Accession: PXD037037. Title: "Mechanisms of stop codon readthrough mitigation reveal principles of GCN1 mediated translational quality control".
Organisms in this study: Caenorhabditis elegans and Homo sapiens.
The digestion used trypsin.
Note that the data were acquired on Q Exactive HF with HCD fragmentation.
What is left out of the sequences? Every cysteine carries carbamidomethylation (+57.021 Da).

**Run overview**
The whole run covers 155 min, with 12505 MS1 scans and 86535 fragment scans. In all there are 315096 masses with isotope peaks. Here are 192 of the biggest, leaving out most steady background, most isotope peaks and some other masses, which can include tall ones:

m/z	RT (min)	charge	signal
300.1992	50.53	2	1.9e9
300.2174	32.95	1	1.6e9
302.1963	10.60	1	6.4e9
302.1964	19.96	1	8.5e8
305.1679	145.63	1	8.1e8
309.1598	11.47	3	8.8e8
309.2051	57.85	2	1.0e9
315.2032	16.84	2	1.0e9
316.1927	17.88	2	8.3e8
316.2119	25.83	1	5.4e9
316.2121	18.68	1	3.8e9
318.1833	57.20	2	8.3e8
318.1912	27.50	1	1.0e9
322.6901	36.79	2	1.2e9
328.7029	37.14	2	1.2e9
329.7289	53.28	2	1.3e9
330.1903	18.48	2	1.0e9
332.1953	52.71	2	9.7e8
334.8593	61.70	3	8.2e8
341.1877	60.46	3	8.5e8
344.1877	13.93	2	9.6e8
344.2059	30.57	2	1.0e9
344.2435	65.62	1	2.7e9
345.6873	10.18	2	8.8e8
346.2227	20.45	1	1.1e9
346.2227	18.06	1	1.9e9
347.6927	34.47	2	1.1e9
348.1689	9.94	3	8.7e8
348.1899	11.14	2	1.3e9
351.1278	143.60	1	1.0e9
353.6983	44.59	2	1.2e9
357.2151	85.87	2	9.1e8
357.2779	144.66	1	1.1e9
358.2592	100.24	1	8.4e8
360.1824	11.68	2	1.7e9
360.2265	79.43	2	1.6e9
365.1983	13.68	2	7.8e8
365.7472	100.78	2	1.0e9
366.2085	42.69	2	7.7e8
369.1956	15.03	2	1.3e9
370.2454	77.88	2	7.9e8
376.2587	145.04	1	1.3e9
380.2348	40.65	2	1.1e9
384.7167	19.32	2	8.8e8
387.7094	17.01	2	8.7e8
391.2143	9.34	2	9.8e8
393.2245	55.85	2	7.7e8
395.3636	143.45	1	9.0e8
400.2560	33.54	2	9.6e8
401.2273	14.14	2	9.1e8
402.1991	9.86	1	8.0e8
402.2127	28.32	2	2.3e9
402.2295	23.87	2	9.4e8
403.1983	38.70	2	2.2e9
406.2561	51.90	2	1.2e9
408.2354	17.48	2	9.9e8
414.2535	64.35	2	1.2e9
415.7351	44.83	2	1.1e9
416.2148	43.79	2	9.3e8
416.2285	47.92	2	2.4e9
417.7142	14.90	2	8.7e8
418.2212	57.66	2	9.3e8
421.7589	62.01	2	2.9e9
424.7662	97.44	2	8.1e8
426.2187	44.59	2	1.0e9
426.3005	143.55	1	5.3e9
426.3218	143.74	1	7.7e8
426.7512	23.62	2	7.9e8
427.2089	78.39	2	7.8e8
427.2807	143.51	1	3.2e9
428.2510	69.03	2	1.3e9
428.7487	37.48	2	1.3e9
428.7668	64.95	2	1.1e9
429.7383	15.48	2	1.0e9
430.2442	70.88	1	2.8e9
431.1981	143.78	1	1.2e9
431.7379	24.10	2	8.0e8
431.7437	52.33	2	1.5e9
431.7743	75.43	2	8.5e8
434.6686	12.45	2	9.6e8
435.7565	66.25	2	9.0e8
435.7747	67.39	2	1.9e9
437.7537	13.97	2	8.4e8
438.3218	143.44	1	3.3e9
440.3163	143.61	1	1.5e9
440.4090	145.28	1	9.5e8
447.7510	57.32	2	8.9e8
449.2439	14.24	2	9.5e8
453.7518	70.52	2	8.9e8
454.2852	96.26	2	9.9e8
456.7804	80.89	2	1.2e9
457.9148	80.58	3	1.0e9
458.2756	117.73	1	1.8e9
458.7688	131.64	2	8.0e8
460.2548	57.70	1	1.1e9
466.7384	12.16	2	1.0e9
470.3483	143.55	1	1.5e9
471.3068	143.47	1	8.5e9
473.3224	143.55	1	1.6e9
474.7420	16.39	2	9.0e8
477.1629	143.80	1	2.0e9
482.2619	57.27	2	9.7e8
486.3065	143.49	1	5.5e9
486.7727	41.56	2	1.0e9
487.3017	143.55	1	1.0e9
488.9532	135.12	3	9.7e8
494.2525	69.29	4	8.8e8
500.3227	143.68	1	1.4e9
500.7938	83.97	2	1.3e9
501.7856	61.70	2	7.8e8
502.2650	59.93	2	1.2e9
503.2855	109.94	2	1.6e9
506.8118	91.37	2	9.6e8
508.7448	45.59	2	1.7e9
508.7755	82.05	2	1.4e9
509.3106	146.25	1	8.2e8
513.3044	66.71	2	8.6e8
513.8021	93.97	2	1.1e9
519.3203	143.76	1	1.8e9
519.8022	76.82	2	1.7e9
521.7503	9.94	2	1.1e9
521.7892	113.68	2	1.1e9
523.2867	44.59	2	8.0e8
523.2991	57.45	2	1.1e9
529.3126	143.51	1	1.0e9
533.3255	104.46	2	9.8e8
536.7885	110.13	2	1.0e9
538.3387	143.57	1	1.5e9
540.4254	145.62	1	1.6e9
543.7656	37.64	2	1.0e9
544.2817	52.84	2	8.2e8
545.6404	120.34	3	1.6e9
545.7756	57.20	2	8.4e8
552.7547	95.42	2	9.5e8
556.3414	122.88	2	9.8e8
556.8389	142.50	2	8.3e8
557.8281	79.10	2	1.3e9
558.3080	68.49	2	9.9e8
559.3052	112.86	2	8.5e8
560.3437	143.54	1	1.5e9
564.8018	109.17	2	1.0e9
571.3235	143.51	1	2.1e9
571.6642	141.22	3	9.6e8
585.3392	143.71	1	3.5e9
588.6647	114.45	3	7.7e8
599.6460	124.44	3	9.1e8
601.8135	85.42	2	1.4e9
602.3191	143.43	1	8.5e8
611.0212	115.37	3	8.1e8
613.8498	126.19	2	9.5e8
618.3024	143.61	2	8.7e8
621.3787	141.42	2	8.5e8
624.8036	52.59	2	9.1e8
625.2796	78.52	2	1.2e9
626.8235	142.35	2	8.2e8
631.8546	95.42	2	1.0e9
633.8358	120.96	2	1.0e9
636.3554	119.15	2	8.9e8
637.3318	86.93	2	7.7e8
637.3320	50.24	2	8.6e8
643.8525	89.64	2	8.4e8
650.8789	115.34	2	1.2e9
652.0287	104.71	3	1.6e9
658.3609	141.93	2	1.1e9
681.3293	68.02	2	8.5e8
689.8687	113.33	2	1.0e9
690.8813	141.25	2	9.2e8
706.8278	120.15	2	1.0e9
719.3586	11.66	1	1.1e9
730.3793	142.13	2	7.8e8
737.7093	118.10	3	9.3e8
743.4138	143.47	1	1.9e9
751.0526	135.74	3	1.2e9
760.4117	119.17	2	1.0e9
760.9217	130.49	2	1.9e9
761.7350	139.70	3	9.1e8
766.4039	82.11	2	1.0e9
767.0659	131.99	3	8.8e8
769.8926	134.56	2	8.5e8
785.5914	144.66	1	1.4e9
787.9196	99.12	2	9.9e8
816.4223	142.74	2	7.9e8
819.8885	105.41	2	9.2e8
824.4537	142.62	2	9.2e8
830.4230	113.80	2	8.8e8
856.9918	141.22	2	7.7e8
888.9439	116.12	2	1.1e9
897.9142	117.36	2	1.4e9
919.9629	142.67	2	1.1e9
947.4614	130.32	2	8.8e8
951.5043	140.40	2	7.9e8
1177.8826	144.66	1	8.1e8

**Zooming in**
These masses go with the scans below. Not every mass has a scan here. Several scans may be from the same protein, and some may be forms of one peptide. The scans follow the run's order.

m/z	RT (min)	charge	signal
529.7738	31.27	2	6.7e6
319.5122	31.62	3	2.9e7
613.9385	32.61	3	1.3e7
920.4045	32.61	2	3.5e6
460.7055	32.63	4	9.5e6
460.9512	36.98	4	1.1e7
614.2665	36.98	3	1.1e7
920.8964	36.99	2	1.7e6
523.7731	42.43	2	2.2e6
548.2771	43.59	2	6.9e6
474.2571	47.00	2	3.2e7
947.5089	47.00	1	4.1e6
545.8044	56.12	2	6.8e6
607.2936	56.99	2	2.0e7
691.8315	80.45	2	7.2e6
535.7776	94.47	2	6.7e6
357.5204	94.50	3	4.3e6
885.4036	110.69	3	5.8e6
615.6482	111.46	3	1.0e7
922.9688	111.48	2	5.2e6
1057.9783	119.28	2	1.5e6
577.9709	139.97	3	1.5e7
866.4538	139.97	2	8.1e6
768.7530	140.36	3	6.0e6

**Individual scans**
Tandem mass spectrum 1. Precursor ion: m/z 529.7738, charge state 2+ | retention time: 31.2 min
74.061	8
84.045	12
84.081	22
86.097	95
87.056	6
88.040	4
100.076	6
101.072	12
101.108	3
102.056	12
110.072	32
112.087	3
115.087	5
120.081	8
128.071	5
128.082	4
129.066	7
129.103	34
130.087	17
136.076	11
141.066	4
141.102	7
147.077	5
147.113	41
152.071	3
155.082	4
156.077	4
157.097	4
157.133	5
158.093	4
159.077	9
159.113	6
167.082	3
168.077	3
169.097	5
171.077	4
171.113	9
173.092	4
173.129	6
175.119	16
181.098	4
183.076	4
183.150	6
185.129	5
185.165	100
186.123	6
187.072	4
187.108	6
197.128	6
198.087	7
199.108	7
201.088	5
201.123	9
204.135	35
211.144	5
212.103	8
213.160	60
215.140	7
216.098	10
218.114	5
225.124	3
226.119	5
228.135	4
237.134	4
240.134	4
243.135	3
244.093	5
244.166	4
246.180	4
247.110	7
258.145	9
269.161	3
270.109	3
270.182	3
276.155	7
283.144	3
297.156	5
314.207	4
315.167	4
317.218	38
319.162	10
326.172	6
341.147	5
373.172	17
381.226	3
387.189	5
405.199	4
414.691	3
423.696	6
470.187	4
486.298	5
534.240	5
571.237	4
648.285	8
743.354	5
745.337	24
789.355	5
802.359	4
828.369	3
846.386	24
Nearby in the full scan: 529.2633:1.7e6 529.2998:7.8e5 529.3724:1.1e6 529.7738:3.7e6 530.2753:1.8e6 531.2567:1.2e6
Candidates, best first:
#1 LVTPNEEEK | confident, 99%
Annotated peaks: y(1) (147.113); y(2) (276.155); y(3) (405.199); y(4) (534.240); y(5) (648.285); y(6) (745.337); y(6) 2+ (373.172); y(7) (846.386); y(7) 2+ (423.696); b(2) (213.160); b(3) (314.207); y(1)-H2O (129.103); y(1)-NH3 (130.087); y(2)-H2O (258.145); y(3)-H2O (387.189); y(7)-H2O (828.369); y(7)-H2O 2+ (414.691); a(2) (185.165); int(TP-CO) (171.113); int(VT-CO) (173.129); int(TP-H2O) (181.098); int(TP) (199.108); int(VT) (201.123); int(PN) (212.103); int(NE-CO) (216.098); int(NE) (244.093); int(PNE) (341.147); int(PNEE) (470.187); Imm-T (74.061); Imm-E-H2O (84.045); Imm-K-NH3 (84.081); Imm-L/I (86.097); Imm-N (87.056); Imm-K (101.108); Imm-E (102.056)

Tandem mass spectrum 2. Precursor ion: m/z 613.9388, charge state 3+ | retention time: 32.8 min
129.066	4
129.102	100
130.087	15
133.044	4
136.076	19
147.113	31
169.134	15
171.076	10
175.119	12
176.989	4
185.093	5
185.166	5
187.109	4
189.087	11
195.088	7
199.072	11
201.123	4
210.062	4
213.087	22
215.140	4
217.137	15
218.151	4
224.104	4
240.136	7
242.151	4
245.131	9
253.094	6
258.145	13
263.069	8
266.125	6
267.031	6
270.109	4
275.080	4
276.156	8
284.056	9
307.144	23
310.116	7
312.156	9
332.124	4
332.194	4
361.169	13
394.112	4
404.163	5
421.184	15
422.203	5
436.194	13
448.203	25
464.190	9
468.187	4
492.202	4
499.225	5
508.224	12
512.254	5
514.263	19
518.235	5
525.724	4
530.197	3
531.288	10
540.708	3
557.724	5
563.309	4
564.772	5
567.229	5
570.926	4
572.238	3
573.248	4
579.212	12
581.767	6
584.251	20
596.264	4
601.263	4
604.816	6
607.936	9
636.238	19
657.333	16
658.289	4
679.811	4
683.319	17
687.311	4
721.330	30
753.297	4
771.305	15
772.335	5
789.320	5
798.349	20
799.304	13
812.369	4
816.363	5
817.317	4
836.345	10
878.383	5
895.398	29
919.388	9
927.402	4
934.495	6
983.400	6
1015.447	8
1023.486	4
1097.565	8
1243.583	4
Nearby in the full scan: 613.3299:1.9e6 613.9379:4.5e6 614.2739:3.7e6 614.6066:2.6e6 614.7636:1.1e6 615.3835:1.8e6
Candidates, best first:
#1 ESAGHDGYKPDVYNCK | confident, 99%
Annotated peaks: y(1) (147.113); y(2) (307.144); y(3) (421.184); y(4) (584.251); y(5) (683.319); y(6) (798.349); y(7) (895.398); y(7) 2+ (448.203); y(8) (1023.486); y(8) 2+ (512.254); y(10) (1243.583); y(11) 2+ (679.811); y(13) 3+ (518.235); y(14) 2+ (812.369); y(15) 3+ (570.926); b(8) (817.317); y(1)-H2O (129.102); y(1)-NH3 (130.087); y(3)-NH3 (404.163); y(4)-NH3 (567.229); y(7)-NH3 (878.383); b(2)-H2O (199.072); b(3)-H2O (270.109); b(5)-H2O (464.190); b(6)-H2O (579.212); b(7)-H2O (636.238); b(8)-H2O (799.304); b(9)-H2O (927.402); a(2) (189.087); a(8) (789.320); p-H2O 3+ (607.936); int(AGH) (266.125); int(GHD) (310.116); int(PDV) (312.156); Imm-C(cam) (133.044); Imm-Y (136.076)

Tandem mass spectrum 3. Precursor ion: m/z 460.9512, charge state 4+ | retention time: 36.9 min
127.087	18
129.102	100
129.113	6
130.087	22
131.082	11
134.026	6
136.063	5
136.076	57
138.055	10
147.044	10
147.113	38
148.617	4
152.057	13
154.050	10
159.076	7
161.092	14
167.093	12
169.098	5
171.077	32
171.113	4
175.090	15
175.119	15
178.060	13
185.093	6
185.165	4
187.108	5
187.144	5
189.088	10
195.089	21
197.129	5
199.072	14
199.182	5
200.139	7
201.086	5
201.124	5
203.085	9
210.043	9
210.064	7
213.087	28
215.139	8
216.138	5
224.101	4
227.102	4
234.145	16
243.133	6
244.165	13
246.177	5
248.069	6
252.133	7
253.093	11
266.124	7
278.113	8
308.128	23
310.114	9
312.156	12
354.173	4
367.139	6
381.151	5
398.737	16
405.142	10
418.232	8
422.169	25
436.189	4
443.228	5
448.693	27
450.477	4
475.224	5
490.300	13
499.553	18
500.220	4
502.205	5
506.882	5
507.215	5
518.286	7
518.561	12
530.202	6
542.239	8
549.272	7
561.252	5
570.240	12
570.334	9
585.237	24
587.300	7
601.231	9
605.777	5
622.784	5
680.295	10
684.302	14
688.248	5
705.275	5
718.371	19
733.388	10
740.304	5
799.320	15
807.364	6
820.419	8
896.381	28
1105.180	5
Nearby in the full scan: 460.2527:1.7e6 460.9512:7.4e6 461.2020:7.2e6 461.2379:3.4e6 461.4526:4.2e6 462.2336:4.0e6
Relative to scan 2, the neutral mass is about 0.98 Da heavier. The peaks in common include scan 2's y(1). Moved by the same mass: that scan's y(3) to 422.169, y(4) to 585.237, y(5) to 684.302, y(6) to 799.320, y(7) to 896.381.
Candidates, best first:
#1 ESAGHDGYKPDVYN(deam)CK | confident, 99%
Annotated peaks: y(1) (147.113); y(3) (422.169); y(4) (585.237); y(5) (684.302); y(6) (799.320); y(7) (896.381); y(7) 2+ (448.693); y(10) 2+ (622.784); y(11) 2+ (680.295); y(12) 3+ (499.553); y(13) 3+ (518.561); y(14) 3+ (542.239); y(1)-H2O (129.102); y(1)-NH3 (130.087); y(3)-NH3 (405.142); b(2)-H2O (199.072); b(11)-H2O 2+ (570.240); a(2) (189.088); int(AGH) (266.124); int(GHD) (310.114); int(PDV) (312.156); int(AGHD) (381.151); Imm-Y (136.076)

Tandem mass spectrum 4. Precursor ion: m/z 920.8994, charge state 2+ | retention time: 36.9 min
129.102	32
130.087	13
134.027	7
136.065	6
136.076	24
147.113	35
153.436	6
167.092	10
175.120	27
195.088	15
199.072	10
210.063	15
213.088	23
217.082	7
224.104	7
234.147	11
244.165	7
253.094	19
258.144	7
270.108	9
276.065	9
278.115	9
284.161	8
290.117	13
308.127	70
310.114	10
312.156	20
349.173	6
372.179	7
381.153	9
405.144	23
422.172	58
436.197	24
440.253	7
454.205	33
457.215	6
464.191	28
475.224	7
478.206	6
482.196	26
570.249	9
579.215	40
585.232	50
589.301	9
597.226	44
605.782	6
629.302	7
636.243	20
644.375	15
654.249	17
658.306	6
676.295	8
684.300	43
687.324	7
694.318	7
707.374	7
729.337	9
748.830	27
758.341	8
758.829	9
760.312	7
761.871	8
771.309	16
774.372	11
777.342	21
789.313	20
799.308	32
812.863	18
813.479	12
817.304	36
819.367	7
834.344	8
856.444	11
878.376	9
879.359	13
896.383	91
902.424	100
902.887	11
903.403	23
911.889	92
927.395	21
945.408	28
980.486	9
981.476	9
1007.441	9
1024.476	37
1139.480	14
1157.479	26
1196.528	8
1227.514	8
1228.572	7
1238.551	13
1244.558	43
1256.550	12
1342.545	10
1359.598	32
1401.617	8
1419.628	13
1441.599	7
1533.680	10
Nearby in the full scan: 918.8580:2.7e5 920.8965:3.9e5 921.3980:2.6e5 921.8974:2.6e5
The same neutral mass as scan 3, in a different charge state and at about the same time. Shared peaks include scan 3's y(1), y(3), y(4), y(5) and y(7).
Candidates, best first:
#1 ESAGHDGYKPDVYN(deam)CK | confident, 98%
Annotated peaks: y(1) (147.113); y(3) (422.172); y(4) (585.232); y(5) (684.300); y(7) (896.383); y(8) (1024.476); y(10) (1244.558); y(11) (1359.598); y(12) 2+ (748.830); y(13) 2+ (777.342); y(14) 2+ (812.863); b(2) (217.082); b(5) (482.196); b(6) (597.226); b(7) (654.249); b(8) (817.304); b(9) (945.408); b(11) (1157.479); b(12) (1256.550); b(13) (1419.628); y(1)-H2O (129.102); y(1)-NH3 (130.087); y(2)-NH3 (290.117); y(3)-NH3 (405.144); y(7)-H2O (878.376); y(7)-NH3 (879.359); y(8)-NH3 (1007.441); y(10)-NH3 (1227.514); y(11)-NH3 (1342.545); b(2)-H2O (199.072); b(3)-H2O (270.108); b(5)-H2O (464.191); b(6)-H2O (579.215); b(7)-H2O (636.243); b(8)-H2O (799.308); b(9)-H2O (927.395); b(11)-H2O (1139.480); b(11)-H2O 2+ (570.249); b(12)-H2O (1238.551); b(13)-H2O (1401.617); b(14)-H2O 2+ (758.829); a(5) (454.205); a(8) (789.313); p-H2O 2+ (911.889); int(GH-CO) (167.092); int(GH) (195.088); int(PD) (213.088); int(HD) (253.094); int(N(deam)C) (276.065); int(GHD) (310.114); int(PDV) (312.156); int(AGHD) (381.153); int(KPDV) (440.253); Imm-Y (136.076)

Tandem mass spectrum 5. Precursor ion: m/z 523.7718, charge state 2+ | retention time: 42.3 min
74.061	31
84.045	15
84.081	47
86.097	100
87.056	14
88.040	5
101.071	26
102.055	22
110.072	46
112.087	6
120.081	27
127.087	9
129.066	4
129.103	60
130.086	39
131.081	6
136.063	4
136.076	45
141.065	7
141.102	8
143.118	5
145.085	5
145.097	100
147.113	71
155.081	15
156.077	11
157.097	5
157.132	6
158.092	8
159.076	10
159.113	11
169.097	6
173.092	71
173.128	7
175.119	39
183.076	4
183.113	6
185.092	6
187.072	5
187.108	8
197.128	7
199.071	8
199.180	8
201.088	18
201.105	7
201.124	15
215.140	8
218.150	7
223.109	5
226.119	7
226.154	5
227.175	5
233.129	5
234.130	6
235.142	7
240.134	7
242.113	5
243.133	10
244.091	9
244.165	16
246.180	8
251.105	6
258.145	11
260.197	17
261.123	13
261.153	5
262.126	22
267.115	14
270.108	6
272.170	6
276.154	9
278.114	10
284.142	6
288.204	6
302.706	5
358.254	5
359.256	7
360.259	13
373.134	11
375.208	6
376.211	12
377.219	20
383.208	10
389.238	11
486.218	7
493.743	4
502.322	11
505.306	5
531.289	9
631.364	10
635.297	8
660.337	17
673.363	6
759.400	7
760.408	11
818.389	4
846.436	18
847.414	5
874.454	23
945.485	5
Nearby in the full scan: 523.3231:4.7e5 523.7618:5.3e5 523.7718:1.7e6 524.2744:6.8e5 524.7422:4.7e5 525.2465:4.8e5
Candidates, best first:
#1 TANEELLEK | confident, 99%
Annotated peaks: y(1) (147.113); y(2) (276.154); y(3) (389.238); y(4) (502.322); y(5) (631.364); y(6) (760.408); y(7) (874.454); y(8) (945.485); b(2) (173.092); y(1)-H2O (129.103); y(1)-NH3 (130.086); y(2)-H2O (258.145); b(2)-H2O (155.081); b(3)-NH3 (270.108); a(1) (74.061); a(2) (145.097); int(NEE) (373.134); int(NEEL) (486.218); Imm-E-H2O (84.045); Imm-K-NH3 (84.081); Imm-L/I (86.097); Imm-N (87.056); Imm-E (102.055)

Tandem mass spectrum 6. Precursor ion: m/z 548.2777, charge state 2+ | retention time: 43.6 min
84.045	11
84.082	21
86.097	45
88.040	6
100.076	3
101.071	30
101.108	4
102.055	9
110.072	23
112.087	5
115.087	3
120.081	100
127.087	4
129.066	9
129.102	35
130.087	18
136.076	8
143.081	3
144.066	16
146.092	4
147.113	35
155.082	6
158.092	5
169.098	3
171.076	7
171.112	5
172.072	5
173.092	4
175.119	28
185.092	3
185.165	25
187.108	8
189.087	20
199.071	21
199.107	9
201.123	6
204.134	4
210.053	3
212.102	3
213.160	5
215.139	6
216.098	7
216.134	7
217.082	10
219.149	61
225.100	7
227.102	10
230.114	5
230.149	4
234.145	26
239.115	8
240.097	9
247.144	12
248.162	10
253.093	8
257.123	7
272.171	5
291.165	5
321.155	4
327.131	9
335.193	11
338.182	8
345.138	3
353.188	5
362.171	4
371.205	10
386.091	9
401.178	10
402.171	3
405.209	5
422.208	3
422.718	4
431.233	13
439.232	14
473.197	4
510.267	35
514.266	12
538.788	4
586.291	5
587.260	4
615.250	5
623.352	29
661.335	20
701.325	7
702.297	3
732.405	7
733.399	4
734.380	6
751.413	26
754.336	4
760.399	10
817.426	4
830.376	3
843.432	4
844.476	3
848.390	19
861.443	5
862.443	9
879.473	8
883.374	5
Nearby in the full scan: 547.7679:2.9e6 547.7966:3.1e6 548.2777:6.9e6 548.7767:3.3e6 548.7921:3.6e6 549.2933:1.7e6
Candidates, best first:
#1 DTQQLATYR | confident, 99%
Annotated peaks: y(1) (175.119); y(2) (338.182); y(3) (439.232); y(4) (510.267); y(5) (623.352); y(6) (751.413); y(7) (879.473); b(2) (217.082); b(3) (345.138); b(4) (473.197); b(5) (586.291); y(1)-NH3 (158.092); y(2)-NH3 (321.155); y(3)-NH3 (422.208); y(6)-H2O (733.399); y(6)-NH3 (734.380); y(7)-H2O (861.443); y(7)-NH3 (862.443); y(7)-H2O 2+ (431.233); b(2)-H2O (199.071); b(3)-H2O (327.131); a(1) (88.040); a(2) (189.087); Imm-Q-NH3 (84.045); Imm-L/I (86.097); Imm-Q (101.071); Imm-R-NH3 (112.087); Imm-Y (136.076)
Apparently also in the isolation window: REDIFVTSK, charge 2, m/z 547.80; its peaks: y(1) (147.113); y(2) (234.145); y(3) (335.193); b(3) (401.178); b(4) (514.266); b(5) (661.335); b(6) (760.399)

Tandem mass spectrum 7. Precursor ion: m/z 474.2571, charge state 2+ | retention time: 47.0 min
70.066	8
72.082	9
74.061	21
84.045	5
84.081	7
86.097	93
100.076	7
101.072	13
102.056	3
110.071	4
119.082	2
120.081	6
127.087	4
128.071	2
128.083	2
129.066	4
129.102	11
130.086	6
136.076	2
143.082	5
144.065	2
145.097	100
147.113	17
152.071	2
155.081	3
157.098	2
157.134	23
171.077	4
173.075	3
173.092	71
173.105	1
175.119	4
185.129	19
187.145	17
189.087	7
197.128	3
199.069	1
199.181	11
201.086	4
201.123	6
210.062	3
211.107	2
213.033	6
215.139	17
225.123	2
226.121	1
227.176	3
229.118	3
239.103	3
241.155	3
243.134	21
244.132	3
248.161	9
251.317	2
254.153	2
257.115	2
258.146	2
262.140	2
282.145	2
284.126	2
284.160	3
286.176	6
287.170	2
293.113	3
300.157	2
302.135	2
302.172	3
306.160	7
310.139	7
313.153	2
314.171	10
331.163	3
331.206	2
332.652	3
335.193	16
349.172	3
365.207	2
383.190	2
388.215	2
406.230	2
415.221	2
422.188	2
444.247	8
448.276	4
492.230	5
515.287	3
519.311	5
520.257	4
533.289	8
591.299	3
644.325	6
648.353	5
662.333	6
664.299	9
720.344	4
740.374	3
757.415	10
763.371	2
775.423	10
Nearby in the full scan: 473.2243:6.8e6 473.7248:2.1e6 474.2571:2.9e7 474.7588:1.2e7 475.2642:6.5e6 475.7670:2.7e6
Candidates, best first:
#1 TALETAVDK | confident, 98%
Annotated peaks: y(1) (147.113); y(2) (262.140); y(5) (533.289); y(6) (662.333); y(7) (775.423); y(7) 2+ (388.215); b(2) (173.092); b(3) (286.176); b(4) (415.221); y(1)-H2O (129.102); y(1)-NH3 (130.086); y(2)-H2O (244.132); y(5)-H2O (515.287); y(5)-H2O 2+ (258.146); y(6)-H2O (644.325); y(7)-H2O (757.415); b(2)-H2O (155.081); a(1) (74.061); a(2) (145.097); int(AL-CO) (157.134); int(AL) (185.129); int(LE-CO) (215.139); int(LE-H2O) (225.123); int(LE) (243.134); int(ETA-H2O) (284.126); int(ETA) (302.135); int(ALE) (314.171); Imm-V (72.082); Imm-E-H2O (84.045); Imm-K-NH3 (84.081); Imm-L/I (86.097); Imm-E (102.056)

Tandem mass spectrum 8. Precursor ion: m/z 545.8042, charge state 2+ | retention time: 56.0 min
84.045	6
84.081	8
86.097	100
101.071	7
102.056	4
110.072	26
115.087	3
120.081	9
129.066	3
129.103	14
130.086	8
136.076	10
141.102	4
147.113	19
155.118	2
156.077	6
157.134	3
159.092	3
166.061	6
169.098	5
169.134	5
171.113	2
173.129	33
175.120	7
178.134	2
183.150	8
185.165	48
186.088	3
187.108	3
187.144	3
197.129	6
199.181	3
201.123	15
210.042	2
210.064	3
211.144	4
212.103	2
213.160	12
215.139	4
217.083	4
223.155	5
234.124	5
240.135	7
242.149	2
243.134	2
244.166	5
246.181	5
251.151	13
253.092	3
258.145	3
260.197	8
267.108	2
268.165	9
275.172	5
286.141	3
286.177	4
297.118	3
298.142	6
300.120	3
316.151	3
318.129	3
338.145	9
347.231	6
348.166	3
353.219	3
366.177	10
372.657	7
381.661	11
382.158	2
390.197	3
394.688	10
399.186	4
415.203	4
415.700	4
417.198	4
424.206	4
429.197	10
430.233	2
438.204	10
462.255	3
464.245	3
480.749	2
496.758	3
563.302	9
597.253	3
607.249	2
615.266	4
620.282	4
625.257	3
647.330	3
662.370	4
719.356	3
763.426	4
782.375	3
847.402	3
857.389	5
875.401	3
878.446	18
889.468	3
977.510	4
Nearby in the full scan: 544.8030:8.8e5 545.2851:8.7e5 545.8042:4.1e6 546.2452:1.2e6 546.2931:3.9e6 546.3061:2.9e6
Candidates, best first:
#1 IVDTVTDTVK | confident, 99%
Annotated peaks: y(1) (147.113); y(2) (246.181); y(3) (347.231); y(4) (462.255); y(5) (563.302); y(6) (662.370); y(7) (763.426); y(8) (878.446); y(9) (977.510); b(2) (213.160); y(1)-H2O (129.103); y(1)-NH3 (130.086); y(9)-NH3 2+ (480.749); a(2) (185.165); int(VDT-H2O) (298.142); int(TDT-H2O) (300.120); int(VDT) (316.151); int(TDT) (318.129); int(DTVT) (417.198); Imm-K-NH3 (84.081); Imm-L/I (86.097)

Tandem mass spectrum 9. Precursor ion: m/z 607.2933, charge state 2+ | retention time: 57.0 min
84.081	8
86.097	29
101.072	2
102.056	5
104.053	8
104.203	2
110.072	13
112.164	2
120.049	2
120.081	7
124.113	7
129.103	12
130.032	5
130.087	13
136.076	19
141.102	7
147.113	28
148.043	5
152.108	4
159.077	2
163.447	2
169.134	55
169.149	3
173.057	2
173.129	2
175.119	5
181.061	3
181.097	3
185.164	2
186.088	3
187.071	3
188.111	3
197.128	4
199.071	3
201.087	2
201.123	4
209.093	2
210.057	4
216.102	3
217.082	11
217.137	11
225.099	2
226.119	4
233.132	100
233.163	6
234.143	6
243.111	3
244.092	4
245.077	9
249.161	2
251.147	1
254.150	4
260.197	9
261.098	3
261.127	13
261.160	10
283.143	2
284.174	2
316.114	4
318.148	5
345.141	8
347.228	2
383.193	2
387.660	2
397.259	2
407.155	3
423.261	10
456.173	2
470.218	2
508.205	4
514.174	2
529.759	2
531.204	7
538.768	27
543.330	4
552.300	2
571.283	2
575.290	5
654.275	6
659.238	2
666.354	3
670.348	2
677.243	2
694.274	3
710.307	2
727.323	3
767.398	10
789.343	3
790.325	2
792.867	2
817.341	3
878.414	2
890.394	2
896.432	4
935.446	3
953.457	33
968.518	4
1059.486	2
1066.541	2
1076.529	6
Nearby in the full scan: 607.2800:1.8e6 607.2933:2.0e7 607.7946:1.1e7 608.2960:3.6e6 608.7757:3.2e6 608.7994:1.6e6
Candidates, best first:
#1 M(ox)IGETNEYIK | confident, 99%
Annotated peaks: y(1) (147.113); y(2) (260.197); y(3) (423.261); y(4) (552.300); y(5) (666.354); y(6) (767.398); y(7) (896.432); y(8) (953.457); y(9) (1066.541); b(2) (261.127); b(3) (318.148); y(1)-H2O (129.103); y(1)-NH3 (130.087); y(8)-H2O (935.446); b(2)-CH4SO (197.128); b(3)-CH4SO (254.150); b(4)-CH4SO (383.193); b(7)-CH4SO (727.323); b(8)-CH4SO (890.394); a(1) (120.049); a(2) (233.132); p-CH4SO 2+ (575.290); int(GE-CO) (159.077); int(GE) (187.071); int(NE) (244.092); int(ETN) (345.141); int(NEY) (407.155); int(TNEY) (508.205); Imm-K-NH3 (84.081); Imm-L/I (86.097); Imm-E (102.056); Imm-M (104.053); Imm-Y (136.076)

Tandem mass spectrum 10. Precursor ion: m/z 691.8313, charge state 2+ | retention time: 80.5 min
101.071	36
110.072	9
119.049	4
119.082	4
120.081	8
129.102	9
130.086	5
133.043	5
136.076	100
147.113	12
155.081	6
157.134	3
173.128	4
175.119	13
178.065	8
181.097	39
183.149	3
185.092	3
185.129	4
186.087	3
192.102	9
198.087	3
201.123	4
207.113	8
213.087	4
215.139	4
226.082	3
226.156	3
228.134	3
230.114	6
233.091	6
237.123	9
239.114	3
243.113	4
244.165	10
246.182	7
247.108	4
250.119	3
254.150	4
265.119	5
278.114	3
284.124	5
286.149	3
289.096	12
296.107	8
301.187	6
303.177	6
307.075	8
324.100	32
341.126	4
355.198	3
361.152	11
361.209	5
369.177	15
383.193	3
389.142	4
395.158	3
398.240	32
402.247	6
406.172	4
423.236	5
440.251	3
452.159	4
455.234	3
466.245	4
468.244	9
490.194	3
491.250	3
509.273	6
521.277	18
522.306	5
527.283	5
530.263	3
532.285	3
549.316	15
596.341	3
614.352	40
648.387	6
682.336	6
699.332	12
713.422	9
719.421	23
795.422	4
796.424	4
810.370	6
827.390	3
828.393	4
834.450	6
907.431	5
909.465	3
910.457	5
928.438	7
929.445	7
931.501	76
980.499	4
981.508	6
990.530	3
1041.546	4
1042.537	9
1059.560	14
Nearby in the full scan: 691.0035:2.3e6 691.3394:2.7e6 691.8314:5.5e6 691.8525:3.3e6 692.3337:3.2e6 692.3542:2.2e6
Candidates, best first:
#1 YCQPDAVFVQR | confident, 99%
Annotated peaks: y(1) (175.119); y(2) (303.177); y(3) (402.247); y(4) (549.316); y(5) (648.387); y(6) (719.421); y(7) (834.450); y(8) (931.501); y(9) (1059.560); b(2) (324.100); b(3) (452.159); y(2)-NH3 (286.149); y(4)-NH3 (532.285); y(9)-H2O (1041.546); y(9)-NH3 (1042.537); y(9)-H2O 2+ (521.277); a(2) (296.107); int(PDA) (284.124); int(PDAV) (383.193); int(PDAVF) (530.263); Imm-Q (101.071); Imm-F (120.081); Imm-C(cam) (133.043); Imm-Y (136.076)
Apparently also in the isolation window: YTQNYVPGVDVK, charge 2, m/z 691.85; its peaks: y(1) (147.113); y(2) (246.182); b(2) (265.119); y(3) (361.209); y(6) (614.352); y(7) (713.422); y(9) (990.530)

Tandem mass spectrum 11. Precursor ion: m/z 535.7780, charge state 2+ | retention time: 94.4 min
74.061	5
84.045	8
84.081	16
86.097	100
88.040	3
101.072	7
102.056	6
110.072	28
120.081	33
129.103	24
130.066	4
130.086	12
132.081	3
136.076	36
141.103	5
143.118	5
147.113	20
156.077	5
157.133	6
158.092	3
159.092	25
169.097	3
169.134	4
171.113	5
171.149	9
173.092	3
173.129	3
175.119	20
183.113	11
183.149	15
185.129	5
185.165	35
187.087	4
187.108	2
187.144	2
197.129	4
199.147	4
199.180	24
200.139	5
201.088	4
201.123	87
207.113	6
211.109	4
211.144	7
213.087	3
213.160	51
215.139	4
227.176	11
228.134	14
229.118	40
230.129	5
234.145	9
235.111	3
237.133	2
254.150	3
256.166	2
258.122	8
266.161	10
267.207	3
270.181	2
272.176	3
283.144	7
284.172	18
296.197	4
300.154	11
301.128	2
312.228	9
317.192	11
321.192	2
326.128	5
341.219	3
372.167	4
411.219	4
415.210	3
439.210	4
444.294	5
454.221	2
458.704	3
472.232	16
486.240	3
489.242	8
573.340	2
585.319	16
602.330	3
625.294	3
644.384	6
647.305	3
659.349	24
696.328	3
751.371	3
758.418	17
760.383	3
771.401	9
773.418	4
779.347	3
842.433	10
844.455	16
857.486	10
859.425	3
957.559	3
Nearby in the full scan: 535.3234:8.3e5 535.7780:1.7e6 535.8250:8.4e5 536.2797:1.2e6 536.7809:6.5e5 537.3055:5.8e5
Candidates, best first:
#1 DLAWIGMHK | confident, 99%
Annotated peaks: y(1) (147.113); y(2) (284.172); y(3) (415.210); y(4) (472.232); y(5) (585.319); y(6) (771.401); y(7) (842.433); b(2) (229.118); b(3) (300.154); b(4) (486.240); y(1)-H2O (129.103); y(1)-NH3 (130.086); y(2)-H2O (266.161); y(4)-H2O (454.221); b(2)-H2O (211.109); a(1) (88.040); a(2) (201.123); int(GMH) (326.128); int(IGMH) (439.210); Imm-K-NH3 (84.081); Imm-L/I (86.097); Imm-H (110.072); Imm-W (159.092)

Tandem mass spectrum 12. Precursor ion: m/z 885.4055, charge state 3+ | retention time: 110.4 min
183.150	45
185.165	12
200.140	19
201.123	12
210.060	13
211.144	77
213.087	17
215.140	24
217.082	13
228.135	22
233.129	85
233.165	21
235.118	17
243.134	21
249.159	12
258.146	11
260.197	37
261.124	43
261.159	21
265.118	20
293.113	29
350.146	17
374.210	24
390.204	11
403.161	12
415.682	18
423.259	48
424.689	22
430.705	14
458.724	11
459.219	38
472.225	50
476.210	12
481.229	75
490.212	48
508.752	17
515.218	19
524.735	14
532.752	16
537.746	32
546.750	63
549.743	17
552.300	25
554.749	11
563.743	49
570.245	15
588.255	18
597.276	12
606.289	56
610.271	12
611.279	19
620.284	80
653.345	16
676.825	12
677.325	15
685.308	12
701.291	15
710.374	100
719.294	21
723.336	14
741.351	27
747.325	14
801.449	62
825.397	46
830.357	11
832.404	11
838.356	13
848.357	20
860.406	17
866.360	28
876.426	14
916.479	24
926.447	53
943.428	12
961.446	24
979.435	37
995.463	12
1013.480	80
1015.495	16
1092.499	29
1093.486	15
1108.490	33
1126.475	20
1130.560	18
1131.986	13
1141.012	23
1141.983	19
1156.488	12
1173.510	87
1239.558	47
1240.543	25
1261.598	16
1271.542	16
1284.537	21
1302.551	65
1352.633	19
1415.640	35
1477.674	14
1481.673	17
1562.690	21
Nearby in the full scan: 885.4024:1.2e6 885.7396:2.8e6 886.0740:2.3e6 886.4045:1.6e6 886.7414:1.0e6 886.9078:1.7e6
Candidates, best first:
#1 IPYPHDHTMFLECSTDGTEYIK | confident, 99%
Annotated peaks: y(2) (260.197); y(3) (423.259); y(4) (552.300); y(5) (653.345); y(6) (710.374); y(7) (825.397); y(8) (926.447); y(9) (1013.480); y(10) (1173.510); y(11) (1302.551); y(12) (1415.640); y(13) (1562.690); y(19) 2+ (1141.012); b(2) (211.144); b(3) (374.210); b(6) (723.336); b(7) (860.406); b(7) 2+ (430.705); b(8) (961.446); b(8) 2+ (481.229); b(9) (1092.499); b(9) 2+ (546.750); b(10) (1239.558); b(10) 2+ (620.284); b(11) (1352.633); b(11) 2+ (676.825); b(12) (1481.673); b(12) 2+ (741.351); y(9)-H2O (995.463); y(10)-NH3 (1156.488); y(11)-H2O (1284.537); y(19)-H2O 2+ (1131.986); b(8)-H2O (943.428); b(8)-H2O 2+ (472.225); b(9)-H2O 2+ (537.746); b(10)-H2O 2+ (611.279); a(2) (183.150); a(7) (832.404); int(LE-CO) (215.140); int(TD) (217.082); int(PY-CO) (233.129); int(FL-CO) (233.165); int(PH) (235.118); int(LE) (243.134); int(PY) (261.124); int(FL) (261.159); int(EY-CO) (265.118); int(EY) (293.113); int(PHD) (350.146); int(FLE) (390.204); int(PHDHT) (588.255); int(PHDHTM) (719.294); int(PYPHDH) (747.325); b(11) 2+ isotope (677.325)

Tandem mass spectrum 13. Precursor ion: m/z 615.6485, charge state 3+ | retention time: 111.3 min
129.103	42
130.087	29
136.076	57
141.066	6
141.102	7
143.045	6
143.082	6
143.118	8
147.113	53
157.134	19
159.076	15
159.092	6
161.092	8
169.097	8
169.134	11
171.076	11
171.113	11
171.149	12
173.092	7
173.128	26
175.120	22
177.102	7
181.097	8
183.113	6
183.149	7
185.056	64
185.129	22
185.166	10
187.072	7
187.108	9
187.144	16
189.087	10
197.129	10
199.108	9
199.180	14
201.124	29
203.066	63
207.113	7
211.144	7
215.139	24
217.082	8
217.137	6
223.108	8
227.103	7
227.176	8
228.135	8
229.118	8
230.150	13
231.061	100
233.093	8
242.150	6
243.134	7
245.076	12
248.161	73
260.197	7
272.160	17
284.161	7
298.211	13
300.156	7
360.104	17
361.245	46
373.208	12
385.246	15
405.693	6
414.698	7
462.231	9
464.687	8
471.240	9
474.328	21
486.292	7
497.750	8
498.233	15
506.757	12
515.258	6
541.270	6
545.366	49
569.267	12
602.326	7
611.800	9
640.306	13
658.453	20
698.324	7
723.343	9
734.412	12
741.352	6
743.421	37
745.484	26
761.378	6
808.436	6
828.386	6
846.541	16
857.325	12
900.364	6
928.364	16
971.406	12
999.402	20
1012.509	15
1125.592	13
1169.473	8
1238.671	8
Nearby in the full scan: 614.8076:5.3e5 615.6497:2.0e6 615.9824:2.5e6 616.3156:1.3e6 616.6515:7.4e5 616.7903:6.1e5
Candidates, best first:
#1 DDEPERDAATSLAIITK | confident, 99%
Annotated peaks: y(1) (147.113); y(2) (248.161); y(3) (361.245); y(4) (474.328); y(5) (545.366); y(6) (658.453); y(7) (745.484); y(14) 2+ (743.421); b(2) (231.061); b(3) (360.104); b(7) (857.325); b(8) (928.364); b(8) 2+ (464.687); b(9) (999.402); y(1)-H2O (129.103); y(1)-NH3 (130.087); y(2)-H2O (230.150); y(10)-NH3 2+ (486.292); y(14)-H2O 2+ (734.412); b(11)-H2O (1169.473); a(2) (203.066); a(8) (900.364); a(9) (971.406); int(AA) (143.082); int(LA-CO) (157.134); int(DA-CO) (159.076); int(TS-CO) (161.092); int(TS-H2O) (171.076); int(AT) (173.092); int(SL-CO) (173.128); int(SL-H2O) (183.113); int(LA) (185.129); int(DA) (187.072); int(IT-CO) (187.144); int(TS) (189.087); int(IT-H2O) (197.129); int(EP-CO) (199.108); int(II-CO) (199.180); int(SL) (201.124); int(IT) (215.139); int(DE-CO) (217.082); int(EP) (227.103); int(II) (227.176); int(DE) (245.076); int(SLA) (272.160); int(LAI) (298.211); int(ATSL) (373.208); int(SLAI) (385.246); int(PERD) (498.233); int(PERDA) (569.267); int(PERDAA) (640.306)

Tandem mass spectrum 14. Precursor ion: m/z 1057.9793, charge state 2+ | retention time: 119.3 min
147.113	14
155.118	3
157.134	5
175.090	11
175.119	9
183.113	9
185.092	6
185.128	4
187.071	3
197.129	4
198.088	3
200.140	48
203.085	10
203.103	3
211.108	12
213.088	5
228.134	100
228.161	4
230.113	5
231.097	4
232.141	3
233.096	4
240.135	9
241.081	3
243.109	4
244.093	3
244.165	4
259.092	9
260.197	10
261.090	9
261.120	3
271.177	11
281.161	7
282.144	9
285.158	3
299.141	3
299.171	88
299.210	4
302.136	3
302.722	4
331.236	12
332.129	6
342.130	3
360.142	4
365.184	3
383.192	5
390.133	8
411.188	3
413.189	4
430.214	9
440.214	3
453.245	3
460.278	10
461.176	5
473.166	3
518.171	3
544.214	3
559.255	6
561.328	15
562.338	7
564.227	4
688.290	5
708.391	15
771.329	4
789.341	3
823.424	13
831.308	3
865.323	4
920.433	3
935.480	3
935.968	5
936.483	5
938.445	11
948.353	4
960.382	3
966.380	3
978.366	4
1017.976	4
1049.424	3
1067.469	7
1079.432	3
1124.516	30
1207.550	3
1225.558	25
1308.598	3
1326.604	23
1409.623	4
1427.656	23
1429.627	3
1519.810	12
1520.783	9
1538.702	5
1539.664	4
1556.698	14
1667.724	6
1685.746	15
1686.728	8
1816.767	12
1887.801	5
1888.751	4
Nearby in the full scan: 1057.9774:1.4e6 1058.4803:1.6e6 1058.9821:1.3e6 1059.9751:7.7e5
Candidates, best first:
#1 NLAMEETTTGEDDFTEAIK | confident, 99%
Annotated peaks: y(1) (147.113); y(2) (260.197); y(3) (331.236); y(4) (460.278); y(5) (561.328); y(6) (708.391); y(7) (823.424); y(8) (938.445); y(9) (1067.469); y(10) (1124.516); y(11) (1225.558); y(12) (1326.604); y(13) (1427.656); y(14) (1556.698); y(15) (1685.746); y(16) (1816.767); y(17) (1887.801); b(2) (228.134); b(3) (299.171); b(4) (430.214); b(5) (559.255); b(6) (688.290); b(7) (789.341); y(8)-H2O (920.433); y(11)-H2O (1207.550); y(12)-H2O (1308.598); y(13)-H2O (1409.623); y(14)-H2O (1538.702); y(14)-NH3 (1539.664); y(15)-H2O (1667.724); b(2)-NH3 (211.108); b(3)-H2O (281.161); b(3)-NH3 (282.144); b(4)-NH3 (413.189); b(7)-H2O (771.329); a(2) (200.140); a(3) (271.177); int(LA-CO) (157.134); int(AM-CO) (175.090); int(TT-H2O) (185.092); int(LA) (185.128); int(GE) (187.071); int(AM) (203.085); int(TT) (203.103); int(ET-H2O) (213.088); int(ET) (231.097); int(ME-CO) (233.096); int(EE-H2O) (241.081); int(EE) (259.092); int(ME) (261.090); int(TEA) (302.136); int(AME) (332.129); int(EET-H2O) (342.130); int(EET) (360.142); int(MEE) (390.133)

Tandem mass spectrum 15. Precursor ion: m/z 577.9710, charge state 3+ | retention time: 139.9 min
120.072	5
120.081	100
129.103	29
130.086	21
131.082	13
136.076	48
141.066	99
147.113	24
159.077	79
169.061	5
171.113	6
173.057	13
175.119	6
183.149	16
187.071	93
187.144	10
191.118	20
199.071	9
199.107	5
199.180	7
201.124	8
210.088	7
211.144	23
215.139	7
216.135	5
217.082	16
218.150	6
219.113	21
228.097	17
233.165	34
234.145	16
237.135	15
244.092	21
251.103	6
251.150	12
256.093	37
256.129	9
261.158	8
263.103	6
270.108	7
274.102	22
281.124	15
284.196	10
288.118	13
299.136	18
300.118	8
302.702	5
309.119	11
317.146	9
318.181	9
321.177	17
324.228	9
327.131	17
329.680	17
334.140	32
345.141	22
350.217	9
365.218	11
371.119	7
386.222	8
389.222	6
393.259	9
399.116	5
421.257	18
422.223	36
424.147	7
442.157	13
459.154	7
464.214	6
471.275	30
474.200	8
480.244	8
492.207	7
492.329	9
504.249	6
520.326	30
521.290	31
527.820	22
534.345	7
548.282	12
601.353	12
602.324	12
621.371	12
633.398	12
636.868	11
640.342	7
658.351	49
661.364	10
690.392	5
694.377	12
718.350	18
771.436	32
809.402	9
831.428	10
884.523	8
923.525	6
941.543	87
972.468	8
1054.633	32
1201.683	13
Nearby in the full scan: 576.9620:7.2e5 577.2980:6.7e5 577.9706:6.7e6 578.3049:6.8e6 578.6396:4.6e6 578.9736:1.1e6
Candidates, best first:
#1 ADGTDAFIGLLHVTSSK | confident, 99%
Annotated peaks: y(1) (147.113); y(2) (234.145); y(3) (321.177); y(4) (422.223); y(5) (521.290); y(6) (658.351); y(6) 2+ (329.680); y(7) (771.436); y(7) 2+ (386.222); y(8) (884.523); y(9) (941.543); y(9) 2+ (471.275); y(10) (1054.633); y(10) 2+ (527.820); y(11) (1201.683); y(11) 2+ (601.353); y(12) 2+ (636.868); y(13) 2+ (694.377); b(2) (187.071); b(3) (244.092); b(4) (345.141); y(1)-H2O (129.103); y(1)-NH3 (130.086); y(2)-H2O (216.135); y(6)-H2O (640.342); y(9)-H2O (923.525); b(2)-H2O (169.061); b(4)-H2O (327.131); b(5)-H2O (442.157); a(2) (159.077); a(4) (317.146); int(IG) (171.113); int(DG) (173.057); int(AF-CO) (191.118); int(TD-H2O) (199.071); int(VT) (201.124); int(TD) (217.082); int(AF) (219.113); int(FI-CO) (233.165); int(HV) (237.135); int(LH) (251.150); int(DGT-H2O) (256.093); int(FI) (261.158); int(TDA-H2O) (270.108); int(DGT) (274.102); int(IGL) (284.196); int(TDA) (288.118); int(FIG) (318.181); int(DAF) (334.140); int(LHV) (350.217); int(AFIG) (389.222); int(GLLH) (421.257); Imm-F (120.081)

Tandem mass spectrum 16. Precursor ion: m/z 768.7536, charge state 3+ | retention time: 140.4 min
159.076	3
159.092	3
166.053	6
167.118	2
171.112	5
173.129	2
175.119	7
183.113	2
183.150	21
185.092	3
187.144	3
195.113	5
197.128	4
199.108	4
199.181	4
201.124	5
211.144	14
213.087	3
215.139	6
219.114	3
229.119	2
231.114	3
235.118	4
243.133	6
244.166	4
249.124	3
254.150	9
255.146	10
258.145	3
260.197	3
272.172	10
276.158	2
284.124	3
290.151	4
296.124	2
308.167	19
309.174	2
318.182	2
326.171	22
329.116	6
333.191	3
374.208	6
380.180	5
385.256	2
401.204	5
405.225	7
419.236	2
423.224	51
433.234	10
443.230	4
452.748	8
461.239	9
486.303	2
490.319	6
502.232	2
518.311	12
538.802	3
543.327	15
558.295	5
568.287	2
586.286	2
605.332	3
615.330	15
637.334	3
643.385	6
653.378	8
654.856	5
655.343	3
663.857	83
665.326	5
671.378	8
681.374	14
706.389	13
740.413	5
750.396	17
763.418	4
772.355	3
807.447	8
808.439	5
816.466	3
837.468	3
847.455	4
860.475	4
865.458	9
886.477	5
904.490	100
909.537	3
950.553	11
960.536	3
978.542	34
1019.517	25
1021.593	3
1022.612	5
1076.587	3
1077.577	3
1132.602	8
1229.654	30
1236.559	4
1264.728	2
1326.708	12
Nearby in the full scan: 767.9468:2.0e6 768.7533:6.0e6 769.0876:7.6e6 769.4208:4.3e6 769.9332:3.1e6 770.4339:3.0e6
Candidates, best first:
#1 IGHPLYSPLPPIDPTYGTIPR | confident, 99%
Annotated peaks: y(1) (175.119); y(2) (272.172); y(3) (385.256); y(4) (486.303); y(5) (543.327); y(6) (706.389); y(8) (904.490); y(8) 2+ (452.748); y(9) (1019.517); y(10) (1132.602); y(11) (1229.654); y(11) 2+ (615.330); y(12) (1326.708); y(12) 2+ (663.857); b(2) (171.112); b(4) (405.225); b(5) (518.311); b(6) (681.374); b(8) (865.458); b(8) 2+ (433.234); b(9) (978.542); y(2)-NH3 (255.146); y(8)-H2O (886.477); y(10)-NH3 2+ (558.295); y(12)-H2O 2+ (654.856); y(12)-NH3 2+ (655.343); b(7)-H2O (750.396); b(8)-H2O (847.455); b(9)-H2O (960.536); a(6) (653.378); a(8) (837.468); a(9) (950.553); int(GT) (159.076); int(PP-CO) (167.118); int(PL-CO) (183.150); int(SP) (185.092); int(TI-CO) (187.144); int(PP) (195.113); int(TI-H2O) (197.128); int(PT) (199.108); int(ID-CO) (201.124); int(PL) (211.144); int(DP) (213.087); int(TI) (215.139); int(ID) (229.119); int(HP) (235.118); int(PID) (326.171); int(PLY) (374.208); int(PPID) (423.224); int(PLYS) (461.239); int(PLYSPL) (671.378)

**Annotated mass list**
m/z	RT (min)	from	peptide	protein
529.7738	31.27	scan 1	LVTPNEEEK	BSD domain-containing protein (Q965R9)
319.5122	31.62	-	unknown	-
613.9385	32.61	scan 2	ESAGHDGYKPDVYNCK	ule-1
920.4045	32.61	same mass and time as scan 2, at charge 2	ESAGHDGYKPDVYNCK	ule-1
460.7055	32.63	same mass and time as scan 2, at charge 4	ESAGHDGYKPDVYNCK	ule-1
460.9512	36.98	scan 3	ESAGHDGYKPDVYN(deam)CK	ule-1
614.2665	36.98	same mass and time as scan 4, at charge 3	ESAGHDGYKPDVYN(deam)CK	ule-1
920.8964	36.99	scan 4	ESAGHDGYKPDVYN(deam)CK	ule-1
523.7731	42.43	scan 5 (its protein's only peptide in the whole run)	TANEELLEK	eor-1 (rests on one peptide)
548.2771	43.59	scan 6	DTQQLATYR	C30F12.5
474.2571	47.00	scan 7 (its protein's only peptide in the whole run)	TALETAVDK	C30F2.2 (rests on one peptide)
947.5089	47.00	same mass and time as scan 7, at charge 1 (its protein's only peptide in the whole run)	TALETAVDK	C30F2.2 (rests on one peptide)
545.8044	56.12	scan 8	IVDTVTDTVK	BSD domain-containing protein (Q965R9)
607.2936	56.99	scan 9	M(ox)IGETNEYIK	dct-16
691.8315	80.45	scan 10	YCQPDAVFVQR	ule-1
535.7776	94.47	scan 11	DLAWIGMHK	clec-50
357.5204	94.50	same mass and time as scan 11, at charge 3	DLAWIGMHK	clec-50
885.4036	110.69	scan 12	IPYPHDHTMFLECSTDGTEYIK	ule-1
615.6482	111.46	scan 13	DDEPERDAATSLAIITK	dct-16
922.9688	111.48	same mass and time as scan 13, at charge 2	DDEPERDAATSLAIITK	dct-16
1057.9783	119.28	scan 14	NLAMEETTTGEDDFTEAIK	BSD domain-containing protein (Q965R9)
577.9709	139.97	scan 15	ADGTDAFIGLLHVTSSK	C30F12.5
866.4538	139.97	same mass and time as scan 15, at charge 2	ADGTDAFIGLLHVTSSK	C30F12.5
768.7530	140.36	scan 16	IGHPLYSPLPPIDPTYGTIPR	C30F12.5

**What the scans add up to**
- Scans 1, 8 and 14: 3 peptides of BSD domain-containing protein (CELE_Y97E10AR.6, Q965R9). These scans cover residues 105-113 and 151-179 of its 368 residues.
- Scans 2, 3, 4, 10 and 12: 3 peptides of Chitin-binding type-2 domain-containing protein (ule-1, O01780). These scans cover residues 94-115, 117-127 and 158-173 of its 235 residues.
- Scans 6, 15 and 16: 3 peptides of AbLIM_anchor domain-containing protein (C30F12.5, H2KZ48). These scans cover residues 83-99, 133-141 and 323-343 of its 385 residues.
- Scans 9 and 13: 2 peptides of DAF-16/FOXO Controlled, germline Tumor affecting (dct-16, Q9XX57). These scans cover residues 36-62 of its 90 residues.